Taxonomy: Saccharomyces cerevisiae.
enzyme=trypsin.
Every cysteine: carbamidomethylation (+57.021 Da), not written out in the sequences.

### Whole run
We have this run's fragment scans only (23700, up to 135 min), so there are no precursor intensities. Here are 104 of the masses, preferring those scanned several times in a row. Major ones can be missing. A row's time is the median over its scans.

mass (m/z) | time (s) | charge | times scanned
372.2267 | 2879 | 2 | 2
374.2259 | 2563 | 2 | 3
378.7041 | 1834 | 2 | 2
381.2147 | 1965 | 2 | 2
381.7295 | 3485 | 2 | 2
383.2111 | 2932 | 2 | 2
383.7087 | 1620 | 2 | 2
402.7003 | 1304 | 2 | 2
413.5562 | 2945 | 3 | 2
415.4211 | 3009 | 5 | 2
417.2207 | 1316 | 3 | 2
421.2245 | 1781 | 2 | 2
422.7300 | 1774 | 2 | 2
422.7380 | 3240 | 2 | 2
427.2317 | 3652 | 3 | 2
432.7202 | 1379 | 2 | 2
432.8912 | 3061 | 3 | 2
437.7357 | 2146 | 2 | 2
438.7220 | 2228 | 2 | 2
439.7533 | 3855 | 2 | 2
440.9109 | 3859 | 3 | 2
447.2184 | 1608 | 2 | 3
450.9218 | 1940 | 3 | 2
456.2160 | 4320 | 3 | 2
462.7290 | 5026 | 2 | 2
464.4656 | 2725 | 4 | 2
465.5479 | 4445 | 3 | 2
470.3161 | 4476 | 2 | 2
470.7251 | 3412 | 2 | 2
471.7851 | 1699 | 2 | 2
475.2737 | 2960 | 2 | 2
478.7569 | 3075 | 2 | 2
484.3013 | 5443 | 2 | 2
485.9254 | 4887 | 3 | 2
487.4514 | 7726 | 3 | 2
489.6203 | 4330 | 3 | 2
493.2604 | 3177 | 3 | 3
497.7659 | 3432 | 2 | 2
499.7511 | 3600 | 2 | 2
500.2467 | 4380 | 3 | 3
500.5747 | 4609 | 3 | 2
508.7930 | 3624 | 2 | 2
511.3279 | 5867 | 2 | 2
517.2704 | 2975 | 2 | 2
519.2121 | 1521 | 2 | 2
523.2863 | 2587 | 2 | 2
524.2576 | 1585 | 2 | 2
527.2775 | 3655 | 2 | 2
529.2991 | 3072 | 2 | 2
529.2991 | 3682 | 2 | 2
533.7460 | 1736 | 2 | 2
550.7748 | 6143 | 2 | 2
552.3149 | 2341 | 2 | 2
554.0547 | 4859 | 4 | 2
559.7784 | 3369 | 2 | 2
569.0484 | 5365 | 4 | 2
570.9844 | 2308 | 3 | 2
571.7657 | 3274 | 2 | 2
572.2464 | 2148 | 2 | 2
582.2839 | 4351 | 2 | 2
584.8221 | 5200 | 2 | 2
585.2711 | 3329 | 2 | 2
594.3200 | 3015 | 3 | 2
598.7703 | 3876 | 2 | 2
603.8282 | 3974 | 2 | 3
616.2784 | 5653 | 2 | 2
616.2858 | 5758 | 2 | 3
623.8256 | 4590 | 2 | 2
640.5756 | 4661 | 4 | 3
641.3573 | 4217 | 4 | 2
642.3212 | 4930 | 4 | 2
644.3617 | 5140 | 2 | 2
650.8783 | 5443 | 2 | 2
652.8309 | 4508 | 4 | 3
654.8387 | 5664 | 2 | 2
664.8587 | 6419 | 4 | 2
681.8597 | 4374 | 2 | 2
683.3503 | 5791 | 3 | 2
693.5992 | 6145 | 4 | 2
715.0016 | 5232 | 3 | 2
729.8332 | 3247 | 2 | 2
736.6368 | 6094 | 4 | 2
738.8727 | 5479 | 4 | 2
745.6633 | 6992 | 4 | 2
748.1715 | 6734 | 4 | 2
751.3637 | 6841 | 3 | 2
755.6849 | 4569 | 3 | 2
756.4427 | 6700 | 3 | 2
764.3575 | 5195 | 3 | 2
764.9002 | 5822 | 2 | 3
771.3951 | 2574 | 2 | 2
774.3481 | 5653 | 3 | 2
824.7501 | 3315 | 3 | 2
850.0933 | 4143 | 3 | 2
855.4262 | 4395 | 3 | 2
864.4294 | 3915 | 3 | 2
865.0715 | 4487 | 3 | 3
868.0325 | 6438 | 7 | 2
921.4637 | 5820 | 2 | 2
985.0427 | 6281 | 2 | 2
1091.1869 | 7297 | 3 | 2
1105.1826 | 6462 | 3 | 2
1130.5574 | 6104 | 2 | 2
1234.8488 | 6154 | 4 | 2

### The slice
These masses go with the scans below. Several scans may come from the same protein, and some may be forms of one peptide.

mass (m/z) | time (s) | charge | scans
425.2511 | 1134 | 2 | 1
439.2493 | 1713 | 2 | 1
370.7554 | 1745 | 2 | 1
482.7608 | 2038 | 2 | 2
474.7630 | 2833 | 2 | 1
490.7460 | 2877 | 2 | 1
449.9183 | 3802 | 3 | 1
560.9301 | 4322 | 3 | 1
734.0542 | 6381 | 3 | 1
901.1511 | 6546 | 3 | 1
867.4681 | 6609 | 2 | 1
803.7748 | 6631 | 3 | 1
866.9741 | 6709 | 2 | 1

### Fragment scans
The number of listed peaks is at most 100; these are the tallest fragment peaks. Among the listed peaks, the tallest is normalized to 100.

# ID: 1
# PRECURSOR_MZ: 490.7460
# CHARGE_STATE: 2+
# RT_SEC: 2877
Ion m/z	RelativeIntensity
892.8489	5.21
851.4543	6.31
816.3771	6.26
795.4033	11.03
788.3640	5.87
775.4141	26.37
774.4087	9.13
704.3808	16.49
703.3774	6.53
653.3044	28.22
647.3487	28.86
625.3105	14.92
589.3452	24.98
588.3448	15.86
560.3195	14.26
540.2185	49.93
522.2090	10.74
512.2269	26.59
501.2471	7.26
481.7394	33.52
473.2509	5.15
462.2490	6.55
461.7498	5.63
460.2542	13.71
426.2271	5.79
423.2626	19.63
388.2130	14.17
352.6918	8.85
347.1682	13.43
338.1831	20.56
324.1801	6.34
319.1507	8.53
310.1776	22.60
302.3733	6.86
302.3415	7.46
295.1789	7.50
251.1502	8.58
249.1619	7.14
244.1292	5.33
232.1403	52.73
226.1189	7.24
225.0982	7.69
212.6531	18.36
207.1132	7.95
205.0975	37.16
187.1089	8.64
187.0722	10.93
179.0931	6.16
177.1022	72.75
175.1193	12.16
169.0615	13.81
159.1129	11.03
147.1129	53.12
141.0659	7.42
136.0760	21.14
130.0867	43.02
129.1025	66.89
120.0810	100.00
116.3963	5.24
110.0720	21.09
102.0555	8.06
Peptide call: EGFSHLYK (prob. 99%)
From: Mitochondrial 2-oxodicarboxylate carrier 1 (ODC1, Q03028)
Ions assigned: 147.1129 -> y1, 310.1776 -> y2, 423.2626 -> y3, 560.3195 -> y4, 647.3487 -> y5, 324.1801 -> y5²⁺, 851.4543 -> y7, 426.2271 -> y7²⁺, 187.0722 -> b2, 129.1025 -> y1-H2O, 130.0867 -> y1-NH3, 169.0615 -> b2-H2O, 540.2185 -> b5-H2O, 653.3044 -> b6-H2O, 816.3771 -> b7-H2O, 102.0555 -> a1, 481.7394 -> p-H2O²⁺, 177.1022 -> int(GF-CO), 205.0975 -> int(GF), 225.0982 -> int(SH), 251.1502 -> int(HL), 338.1831 -> int(SHL), 501.2471 -> int(SHLY), 110.0720 -> imm(H), 120.0810 -> imm(F), 136.0760 -> imm(Y)

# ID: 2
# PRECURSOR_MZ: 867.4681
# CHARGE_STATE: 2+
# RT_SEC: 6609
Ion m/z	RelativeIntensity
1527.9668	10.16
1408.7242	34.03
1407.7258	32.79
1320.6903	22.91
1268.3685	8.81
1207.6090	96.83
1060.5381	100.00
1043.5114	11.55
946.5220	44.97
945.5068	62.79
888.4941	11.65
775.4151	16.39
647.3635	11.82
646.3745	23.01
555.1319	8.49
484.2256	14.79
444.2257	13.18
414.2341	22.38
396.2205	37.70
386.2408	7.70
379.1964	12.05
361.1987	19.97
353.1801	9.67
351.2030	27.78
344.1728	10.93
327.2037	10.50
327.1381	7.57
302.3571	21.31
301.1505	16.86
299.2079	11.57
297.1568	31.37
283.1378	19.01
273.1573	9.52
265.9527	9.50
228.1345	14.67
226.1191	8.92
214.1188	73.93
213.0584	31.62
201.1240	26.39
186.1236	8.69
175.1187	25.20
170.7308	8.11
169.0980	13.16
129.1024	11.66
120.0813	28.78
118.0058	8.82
Peptide call: GGVLSLFN(deam)GLEATIWR (prob. 99%)
From: Mitochondrial 2-oxodicarboxylate carrier 1 (ODC1, Q03028)
Ions assigned: 175.1187 -> y1, 361.1987 -> y2, 646.3745 -> y5, 775.4151 -> y6, 888.4941 -> y7, 945.5068 -> y8, 1060.5381 -> y9, 1207.6090 -> y10, 1320.6903 -> y11, 1407.7258 -> y12, 214.1188 -> b3, 327.2037 -> b4, 414.2341 -> b5, 344.1728 -> y2-NH3, 1043.5114 -> y9-NH3, 396.2205 -> b5-H2O, 186.1236 -> a3, 299.2079 -> a4, 386.2408 -> a5, 201.1240 -> int(LS), 120.0813 -> imm(F), 1408.7242 -> y12+i

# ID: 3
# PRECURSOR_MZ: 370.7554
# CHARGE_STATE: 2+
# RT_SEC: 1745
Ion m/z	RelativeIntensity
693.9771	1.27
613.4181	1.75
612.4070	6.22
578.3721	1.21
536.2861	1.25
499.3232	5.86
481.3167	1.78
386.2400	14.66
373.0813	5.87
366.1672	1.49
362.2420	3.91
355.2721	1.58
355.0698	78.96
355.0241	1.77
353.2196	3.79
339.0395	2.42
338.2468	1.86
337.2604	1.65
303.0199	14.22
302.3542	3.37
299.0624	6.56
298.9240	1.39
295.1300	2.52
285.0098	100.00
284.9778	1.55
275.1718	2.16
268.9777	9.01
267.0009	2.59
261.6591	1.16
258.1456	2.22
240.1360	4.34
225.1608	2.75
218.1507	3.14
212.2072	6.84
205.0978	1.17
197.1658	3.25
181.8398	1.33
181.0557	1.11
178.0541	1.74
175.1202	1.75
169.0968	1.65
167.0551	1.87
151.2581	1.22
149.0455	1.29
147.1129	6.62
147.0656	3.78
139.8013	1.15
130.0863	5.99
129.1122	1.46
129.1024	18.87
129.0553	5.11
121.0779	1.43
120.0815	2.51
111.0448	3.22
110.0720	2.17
Peptide call: KLLPAAK (prob. 90%)
From: Mitochondrial 2-oxodicarboxylate carrier 1 (ODC1, Q03028)
Ions assigned: 147.1129 -> y1, 218.1507 -> y2, 386.2400 -> y4, 499.3232 -> y5, 612.4070 -> y6, 355.2721 -> b3, 129.1024 -> y1-H2O, 130.0863 -> y1-NH3, 225.1608 -> b2-NH3, 337.2604 -> b3-H2O, 338.2468 -> b3-NH3, 362.2420 -> p-NH3²⁺

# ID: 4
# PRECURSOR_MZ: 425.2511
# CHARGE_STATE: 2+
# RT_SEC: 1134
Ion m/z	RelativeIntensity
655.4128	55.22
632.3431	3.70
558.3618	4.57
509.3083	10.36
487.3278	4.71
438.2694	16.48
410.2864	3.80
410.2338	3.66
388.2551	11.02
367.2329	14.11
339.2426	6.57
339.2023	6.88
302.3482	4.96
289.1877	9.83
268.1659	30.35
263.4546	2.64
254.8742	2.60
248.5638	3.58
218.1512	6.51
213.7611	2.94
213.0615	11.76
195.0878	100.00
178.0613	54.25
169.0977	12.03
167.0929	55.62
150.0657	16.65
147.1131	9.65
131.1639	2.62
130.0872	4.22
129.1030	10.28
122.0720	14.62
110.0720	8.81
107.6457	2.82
Peptide call: GHPAVVAAK (prob. 99%)
From: Mitochondrial 2-oxodicarboxylate carrier 1 (ODC1, Q03028)
Ions assigned: 147.1131 -> y1, 218.1512 -> y2, 289.1877 -> y3, 388.2551 -> y4, 487.3278 -> y5, 558.3618 -> y6, 655.4128 -> y7, 195.0878 -> b2, 632.3431 -> b7, 129.1030 -> y1-H2O, 130.0872 -> y1-NH3, 167.0929 -> a2, 169.0977 -> int(PA), 268.1659 -> int(PAV), 367.2329 -> int(PAVV), 438.2694 -> int(PAVVA), 509.3083 -> int(PAVVAA), 110.0720 -> imm(H)

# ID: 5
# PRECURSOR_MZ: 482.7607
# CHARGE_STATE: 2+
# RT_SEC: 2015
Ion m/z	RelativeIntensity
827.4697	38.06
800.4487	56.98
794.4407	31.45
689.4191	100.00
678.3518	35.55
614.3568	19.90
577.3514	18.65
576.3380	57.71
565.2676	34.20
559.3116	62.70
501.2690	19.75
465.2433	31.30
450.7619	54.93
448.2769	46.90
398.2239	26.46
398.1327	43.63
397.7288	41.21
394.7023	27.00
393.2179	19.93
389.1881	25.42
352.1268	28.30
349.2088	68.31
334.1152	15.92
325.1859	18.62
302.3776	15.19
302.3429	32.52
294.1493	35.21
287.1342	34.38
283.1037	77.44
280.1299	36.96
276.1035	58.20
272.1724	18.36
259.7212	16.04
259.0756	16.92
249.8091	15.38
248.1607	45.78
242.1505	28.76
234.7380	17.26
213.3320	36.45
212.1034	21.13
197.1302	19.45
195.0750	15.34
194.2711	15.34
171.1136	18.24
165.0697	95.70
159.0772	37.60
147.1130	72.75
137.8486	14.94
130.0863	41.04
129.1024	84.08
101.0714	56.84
Peptide call: M(ox)QLQVTTK (prob. 99%)
From: Mitochondrial 2-oxodicarboxylate carrier 1 (ODC1, Q03028)
Ions assigned: 147.1130 -> y1, 248.1607 -> y2, 349.2088 -> y3, 448.2769 -> y4, 576.3380 -> y5, 689.4191 -> y6, 276.1035 -> b2, 389.1881 -> b3, 129.1024 -> y1-H2O, 130.0863 -> y1-NH3, 559.3116 -> y5-NH3, 800.4487 -> y7-NH3, 212.1034 -> b2-CH4SO, 259.0756 -> b2-NH3, 325.1859 -> b3-CH4SO, 450.7619 -> p-CH4SO²⁺, 101.0714 -> imm(Q)

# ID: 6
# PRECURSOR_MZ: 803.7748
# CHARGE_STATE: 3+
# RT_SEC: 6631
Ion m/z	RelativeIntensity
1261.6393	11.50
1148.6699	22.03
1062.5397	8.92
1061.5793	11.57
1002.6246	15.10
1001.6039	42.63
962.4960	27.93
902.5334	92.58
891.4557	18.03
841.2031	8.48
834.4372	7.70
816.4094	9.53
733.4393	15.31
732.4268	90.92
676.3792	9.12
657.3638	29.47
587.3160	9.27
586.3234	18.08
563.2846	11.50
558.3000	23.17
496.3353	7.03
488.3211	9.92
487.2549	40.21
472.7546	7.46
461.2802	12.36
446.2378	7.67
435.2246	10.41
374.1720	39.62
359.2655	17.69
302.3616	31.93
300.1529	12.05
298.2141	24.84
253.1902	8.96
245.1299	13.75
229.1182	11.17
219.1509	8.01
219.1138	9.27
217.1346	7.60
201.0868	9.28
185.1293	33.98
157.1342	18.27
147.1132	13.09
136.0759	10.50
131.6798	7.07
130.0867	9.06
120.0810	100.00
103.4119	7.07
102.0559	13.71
Peptide call: IAIYSGASAGAVEAFVVAPFELVK (prob. 99%)
From: Mitochondrial 2-oxodicarboxylate carrier 1 (ODC1, Q03028)
Ions assigned: 147.1132 -> y1, 359.2655 -> y3, 732.4268 -> y6, 902.5334 -> y8, 1001.6039 -> y9, 1148.6699 -> y10, 185.1293 -> b2, 298.2141 -> b3, 461.2802 -> b4, 676.3792 -> b7, 834.4372 -> b9, 891.4557 -> b10, 962.4960 -> b11, 1061.5793 -> b12, 1261.6393 -> b14, 130.0867 -> y1-NH3, 587.3160 -> b6-H2O, 816.4094 -> b9-H2O, 157.1342 -> a2, 201.0868 -> int(EA), 217.1346 -> int(PF-CO), 219.1138 -> int(AF), 229.1182 -> int(VE), 245.1299 -> int(PF), 374.1720 -> int(PFE), 435.2246 -> int(AIYS), 487.2549 -> int(PFEL), 586.3234 -> int(PFELV), 102.0559 -> imm(E), 120.0810 -> imm(F), 136.0759 -> imm(Y)

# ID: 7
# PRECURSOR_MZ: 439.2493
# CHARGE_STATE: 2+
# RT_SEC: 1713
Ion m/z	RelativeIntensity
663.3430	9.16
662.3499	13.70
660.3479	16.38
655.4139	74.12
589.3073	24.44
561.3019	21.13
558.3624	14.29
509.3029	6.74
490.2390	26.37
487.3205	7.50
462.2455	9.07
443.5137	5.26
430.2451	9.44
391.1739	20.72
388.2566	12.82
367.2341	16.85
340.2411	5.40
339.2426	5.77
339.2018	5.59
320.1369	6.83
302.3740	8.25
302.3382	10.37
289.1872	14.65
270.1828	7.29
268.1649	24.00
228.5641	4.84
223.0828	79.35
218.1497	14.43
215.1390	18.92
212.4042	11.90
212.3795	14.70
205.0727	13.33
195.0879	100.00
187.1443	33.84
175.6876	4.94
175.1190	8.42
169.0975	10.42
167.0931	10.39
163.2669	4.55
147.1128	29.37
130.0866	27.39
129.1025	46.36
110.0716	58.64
Compared with scan 4, the neutral mass is about 28.00 Da heavier. Recurring here: scan 4's y1, y2, y3, y4, y5, y6 and y7. Moved by the same mass: scan 4's b2 to 223.0828, b7 to 660.3479.
Peptide call: (fo)-GHPAVVAAK (prob. 85%)
From: Mitochondrial 2-oxodicarboxylate carrier 1 (ODC1, Q03028)
Ions assigned: 147.1128 -> y1, 218.1497 -> y2, 289.1872 -> y3, 388.2566 -> y4, 487.3205 -> y5, 558.3624 -> y6, 655.4139 -> y7, 223.0828 -> b2, 320.1369 -> b3, 391.1739 -> b4, 490.2390 -> b5, 589.3073 -> b6, 660.3479 -> b7, 129.1025 -> y1-H2O, 130.0866 -> y1-NH3, 205.0727 -> b2-H2O, 195.0879 -> a2, 462.2455 -> a5, 430.2451 -> p-H2O²⁺, 169.0975 -> int(PA), 268.1649 -> int(PAV), 270.1828 -> int(AVV), 367.2341 -> int(PAVV), 110.0716 -> imm(H)

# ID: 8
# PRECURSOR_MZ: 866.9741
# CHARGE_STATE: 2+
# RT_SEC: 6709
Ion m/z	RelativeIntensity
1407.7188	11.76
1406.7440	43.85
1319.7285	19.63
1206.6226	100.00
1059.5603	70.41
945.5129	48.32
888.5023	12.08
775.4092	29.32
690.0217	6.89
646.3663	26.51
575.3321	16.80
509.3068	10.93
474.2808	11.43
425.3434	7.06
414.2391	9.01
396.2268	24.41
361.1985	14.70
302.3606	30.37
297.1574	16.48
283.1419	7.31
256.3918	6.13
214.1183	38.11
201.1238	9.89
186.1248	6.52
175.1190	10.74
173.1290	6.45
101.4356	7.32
Compared with scan 2, this peptide measures about 0.99 Da lighter. The peaks in common include scan 2's b3, b5, y1, y2, y5, y6, y7 and y8. Moved by the same mass: that scan's y9 to 1059.5603, y10 to 1206.6226, y11 to 1319.7285, y12 to 1406.7440.
Peptide call: GGVLSLFNGLEATIWR (prob. 99%)
From: Mitochondrial 2-oxodicarboxylate carrier 1 (ODC1, Q03028)
Ions assigned: 175.1190 -> y1, 361.1985 -> y2, 474.2808 -> y3, 575.3321 -> y4, 646.3663 -> y5, 775.4092 -> y6, 888.5023 -> y7, 945.5129 -> y8, 1059.5603 -> y9, 1206.6226 -> y10, 1319.7285 -> y11, 1406.7440 -> y12, 214.1183 -> b3, 414.2391 -> b5, 396.2268 -> b5-H2O, 509.3068 -> b6-H2O, 186.1248 -> a3, 173.1290 -> int(LS-CO), 201.1238 -> int(LS)

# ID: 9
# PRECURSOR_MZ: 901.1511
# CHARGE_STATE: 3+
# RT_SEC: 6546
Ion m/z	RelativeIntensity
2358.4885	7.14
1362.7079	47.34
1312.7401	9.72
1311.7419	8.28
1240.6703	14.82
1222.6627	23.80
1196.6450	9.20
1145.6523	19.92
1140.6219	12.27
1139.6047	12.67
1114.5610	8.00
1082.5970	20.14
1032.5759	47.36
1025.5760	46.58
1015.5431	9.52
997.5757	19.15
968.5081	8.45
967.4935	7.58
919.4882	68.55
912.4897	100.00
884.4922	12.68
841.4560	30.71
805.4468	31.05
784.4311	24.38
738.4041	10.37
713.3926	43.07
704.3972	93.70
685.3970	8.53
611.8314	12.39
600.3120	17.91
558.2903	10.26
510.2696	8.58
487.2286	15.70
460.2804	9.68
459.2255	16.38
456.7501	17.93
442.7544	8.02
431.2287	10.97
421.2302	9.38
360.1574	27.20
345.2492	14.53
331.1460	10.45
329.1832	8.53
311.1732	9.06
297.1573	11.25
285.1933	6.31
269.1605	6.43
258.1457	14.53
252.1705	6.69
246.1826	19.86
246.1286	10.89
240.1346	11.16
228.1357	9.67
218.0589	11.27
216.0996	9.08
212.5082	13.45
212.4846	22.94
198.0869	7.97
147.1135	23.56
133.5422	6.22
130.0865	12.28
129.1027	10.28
Peptide call: TRNDLIAGAIGGTVGCLLNTPFDVVK (prob. 99%)
From: Mitochondrial 2-oxodicarboxylate carrier 1 (ODC1, Q03028)
Ions assigned: 147.1135 -> y1, 246.1826 -> y2, 345.2492 -> y3, 460.2804 -> y4, 704.3972 -> y6, 805.4468 -> y7, 919.4882 -> y8, 1032.5759 -> y9, 1145.6523 -> y10, 1362.7079 -> y12, 1222.6627 -> y24²⁺, 487.2286 -> b4, 600.3120 -> b5, 713.3926 -> b6, 784.4311 -> b7, 841.4560 -> b8, 421.2302 -> b8²⁺, 912.4897 -> b9, 456.7501 -> b9²⁺, 1025.5760 -> b10, 1082.5970 -> b11, 1139.6047 -> b12, 1240.6703 -> b13, 129.1027 -> y1-H2O, 130.0865 -> y1-NH3, 1015.5431 -> y9-NH3, 611.8314 -> b13-H2O²⁺, 685.3970 -> a6, 884.4922 -> a9, 997.5757 -> a10, 198.0869 -> int(NT-H2O), 216.0996 -> int(NT), 218.0589 -> int(GC), 228.1357 -> int(LN), 240.1346 -> int(GTV-H2O), 258.1457 -> int(GTV), 311.1732 -> int(LNT-H2O), 329.1832 -> int(LNT), 331.1460 -> int(GCL), 360.1574 -> int(PFD), 459.2255 -> int(PFDV), 558.2903 -> int(PFDVV)

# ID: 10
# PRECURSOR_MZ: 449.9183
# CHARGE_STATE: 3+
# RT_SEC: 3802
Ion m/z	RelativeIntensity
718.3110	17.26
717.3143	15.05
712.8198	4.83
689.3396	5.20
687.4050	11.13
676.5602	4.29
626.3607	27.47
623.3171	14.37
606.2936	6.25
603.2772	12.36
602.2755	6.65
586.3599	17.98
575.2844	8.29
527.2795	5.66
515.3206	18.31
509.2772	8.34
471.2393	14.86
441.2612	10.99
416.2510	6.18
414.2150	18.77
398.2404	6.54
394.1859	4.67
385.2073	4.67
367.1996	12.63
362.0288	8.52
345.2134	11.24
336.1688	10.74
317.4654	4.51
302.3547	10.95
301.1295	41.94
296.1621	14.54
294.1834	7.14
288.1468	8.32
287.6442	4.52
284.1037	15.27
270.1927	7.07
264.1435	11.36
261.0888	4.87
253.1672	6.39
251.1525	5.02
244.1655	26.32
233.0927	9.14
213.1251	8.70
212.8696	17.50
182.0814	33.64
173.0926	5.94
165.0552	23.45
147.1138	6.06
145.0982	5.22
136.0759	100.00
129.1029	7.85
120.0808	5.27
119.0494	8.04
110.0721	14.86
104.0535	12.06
Peptide call: IRLQDVNSQFK (prob. 90%)
From: Mitochondrial 2-oxodicarboxylate carrier 1 (ODC1, Q03028)
Ions assigned: 147.1138 -> y1, 294.1834 -> y2, 509.2772 -> y4, 623.3171 -> y5, 270.1927 -> b2, 626.3607 -> b5, 129.1029 -> y1-H2O, 606.2936 -> y5-NH3, 253.1672 -> b2-NH3, 120.0808 -> imm(F)

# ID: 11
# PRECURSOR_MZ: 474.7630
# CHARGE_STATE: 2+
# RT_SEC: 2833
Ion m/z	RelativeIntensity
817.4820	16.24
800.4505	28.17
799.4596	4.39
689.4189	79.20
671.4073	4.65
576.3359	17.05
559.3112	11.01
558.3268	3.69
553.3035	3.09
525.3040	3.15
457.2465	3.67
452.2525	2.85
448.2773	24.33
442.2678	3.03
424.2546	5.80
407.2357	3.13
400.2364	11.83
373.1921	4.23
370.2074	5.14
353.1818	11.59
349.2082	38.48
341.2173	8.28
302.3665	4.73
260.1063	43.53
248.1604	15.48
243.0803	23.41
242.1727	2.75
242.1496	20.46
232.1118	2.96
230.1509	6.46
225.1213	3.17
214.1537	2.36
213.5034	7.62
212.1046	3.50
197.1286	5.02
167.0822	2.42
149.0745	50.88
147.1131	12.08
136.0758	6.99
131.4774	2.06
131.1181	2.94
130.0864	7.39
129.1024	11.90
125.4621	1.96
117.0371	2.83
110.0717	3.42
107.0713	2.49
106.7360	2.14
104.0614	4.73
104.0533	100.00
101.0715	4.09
Against scan 5, the neutral mass is about 16.00 Da lighter. Shared peaks include that scan's y1, y2, y3, y4, y5 and y6. Shifted by that mass: scan 5's b2 to 260.1063, b3 to 373.1921.
Peptide call: MQLQVTTK (prob. 99%)
From: Mitochondrial 2-oxodicarboxylate carrier 1 (ODC1, Q03028)
Ions assigned: 147.1131 -> y1, 248.1604 -> y2, 349.2082 -> y3, 448.2773 -> y4, 576.3359 -> y5, 689.4189 -> y6, 817.4820 -> y7, 260.1063 -> b2, 373.1921 -> b3, 129.1024 -> y1-H2O, 130.0864 -> y1-NH3, 230.1509 -> y2-H2O, 558.3268 -> y5-H2O, 559.3112 -> y5-NH3, 671.4073 -> y6-H2O, 800.4505 -> y7-NH3, 400.2364 -> y7-H2O²⁺, 243.0803 -> b2-NH3, 232.1118 -> a2, 214.1537 -> int(QL-CO), 242.1496 -> int(QL), 341.2173 -> int(LQV), 370.2074 -> int(QLQ), 442.2678 -> int(LQVT), 101.0715 -> imm(Q), 104.0533 -> imm(M)

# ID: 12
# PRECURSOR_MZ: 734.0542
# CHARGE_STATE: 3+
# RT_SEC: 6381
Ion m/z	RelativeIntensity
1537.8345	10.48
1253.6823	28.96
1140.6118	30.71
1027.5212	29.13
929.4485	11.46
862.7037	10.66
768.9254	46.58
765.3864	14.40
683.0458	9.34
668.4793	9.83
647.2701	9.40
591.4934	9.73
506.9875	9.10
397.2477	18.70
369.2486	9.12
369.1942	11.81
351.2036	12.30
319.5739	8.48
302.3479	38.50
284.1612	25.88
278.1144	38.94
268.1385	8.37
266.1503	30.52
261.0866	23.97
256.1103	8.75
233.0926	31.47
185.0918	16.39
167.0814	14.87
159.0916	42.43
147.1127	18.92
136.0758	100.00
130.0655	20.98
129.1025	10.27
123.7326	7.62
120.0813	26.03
Peptide call: YNWSLPSVLLVYREEGFK (prob. 90%)
From: Mitochondrial 2-oxodicarboxylate carrier 1 (ODC1, Q03028)
Ions assigned: 147.1127 -> y1, 351.2036 -> y3, 765.3864 -> y6, 1027.5212 -> y8, 1140.6118 -> y9, 1253.6823 -> y10, 768.9254 -> y13²⁺, 278.1144 -> b2, 129.1025 -> y1-H2O, 261.0866 -> b2-NH3, 929.4485 -> b8-H2O, 167.0814 -> int(PS-H2O), 185.0918 -> int(PS), 266.1503 -> int(PSV-H2O), 284.1612 -> int(PSV), 397.2477 -> int(LPSV), 120.0813 -> imm(F), 136.0758 -> imm(Y), 159.0916 -> imm(W)

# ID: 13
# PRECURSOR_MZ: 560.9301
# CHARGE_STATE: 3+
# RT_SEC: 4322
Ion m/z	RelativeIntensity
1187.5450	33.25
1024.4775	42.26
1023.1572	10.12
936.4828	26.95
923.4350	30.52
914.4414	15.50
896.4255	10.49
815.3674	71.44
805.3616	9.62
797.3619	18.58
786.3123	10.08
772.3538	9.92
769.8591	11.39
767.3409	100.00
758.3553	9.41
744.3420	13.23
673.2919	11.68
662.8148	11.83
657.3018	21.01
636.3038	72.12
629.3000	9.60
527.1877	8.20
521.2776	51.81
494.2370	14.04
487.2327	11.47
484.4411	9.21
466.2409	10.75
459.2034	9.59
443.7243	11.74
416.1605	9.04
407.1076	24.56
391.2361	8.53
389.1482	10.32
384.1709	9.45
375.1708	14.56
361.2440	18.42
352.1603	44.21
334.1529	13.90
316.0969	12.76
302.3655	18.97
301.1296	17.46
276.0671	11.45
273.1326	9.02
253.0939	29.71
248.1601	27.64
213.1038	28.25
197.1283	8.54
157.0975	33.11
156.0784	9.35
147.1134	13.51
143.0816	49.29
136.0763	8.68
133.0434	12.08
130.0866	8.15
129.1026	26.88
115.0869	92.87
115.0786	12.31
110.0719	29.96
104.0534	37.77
Peptide call: AAVDHYTGVMDCLTK (prob. 99%)
From: Mitochondrial 2-oxodicarboxylate carrier 1 (ODC1, Q03028)
Ions assigned: 147.1134 -> y1, 248.1601 -> y2, 361.2440 -> y3, 521.2776 -> y4, 636.3038 -> y5, 767.3409 -> y6, 384.1709 -> y6²⁺, 923.4350 -> y8, 1024.4775 -> y9, 1187.5450 -> y10, 662.8148 -> y11²⁺, 769.8591 -> y13²⁺, 805.3616 -> y14²⁺, 143.0816 -> b2, 494.2370 -> b5, 657.3018 -> b6, 758.3553 -> b7, 815.3674 -> b8, 914.4414 -> b9, 129.1026 -> y1-H2O, 130.0866 -> y1-NH3, 375.1708 -> y6-H2O²⁺, 797.3619 -> b8-H2O, 896.4255 -> b9-H2O, 115.0869 -> a2, 466.2409 -> a5, 157.0975 -> int(GV), 253.0939 -> int(DH), 276.0671 -> int(DC), 301.1296 -> int(HY), 352.1603 -> int(VDH), 389.1482 -> int(DCL), 407.1076 -> int(MDC), 416.1605 -> int(DHY), 459.2034 -> int(HYTG), 104.0534 -> imm(M), 110.0719 -> imm(H), 133.0434 -> imm(C(cam)), 136.0763 -> imm(Y)

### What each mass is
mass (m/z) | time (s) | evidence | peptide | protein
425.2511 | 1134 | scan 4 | GHPAVVAAK | ODC1
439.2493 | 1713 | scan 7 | (fo)-GHPAVVAAK | ODC1
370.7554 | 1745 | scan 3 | KLLPAAK | ODC1
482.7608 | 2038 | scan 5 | M(ox)QLQVTTK | ODC1
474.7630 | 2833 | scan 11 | MQLQVTTK | ODC1
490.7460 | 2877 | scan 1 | EGFSHLYK | ODC1
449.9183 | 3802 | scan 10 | IRLQDVNSQFK | ODC1
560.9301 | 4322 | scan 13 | AAVDHYTGVMDCLTK | ODC1
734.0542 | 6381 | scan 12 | YNWSLPSVLLVYREEGFK | ODC1
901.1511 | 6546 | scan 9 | TRNDLIAGAIGGTVGCLLNTPFDVVK | ODC1
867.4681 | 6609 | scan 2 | GGVLSLFN(deam)GLEATIWR | ODC1
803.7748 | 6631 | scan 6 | IAIYSGASAGAVEAFVVAPFELVK | ODC1
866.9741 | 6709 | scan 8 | GGVLSLFNGLEATIWR | ODC1

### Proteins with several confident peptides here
- Scans 1, 2, 3, 4, 5, 6, 7, 8, 9, 10, 11, 12 and 13: 10 peptides of Mitochondrial 2-oxodicarboxylate carrier 1 (ODC1, Q03028). These scans cover residues 39-70, 75-82, 124-158, 171-186, 203-209, 215-240 and 253-270 of its 310 residues.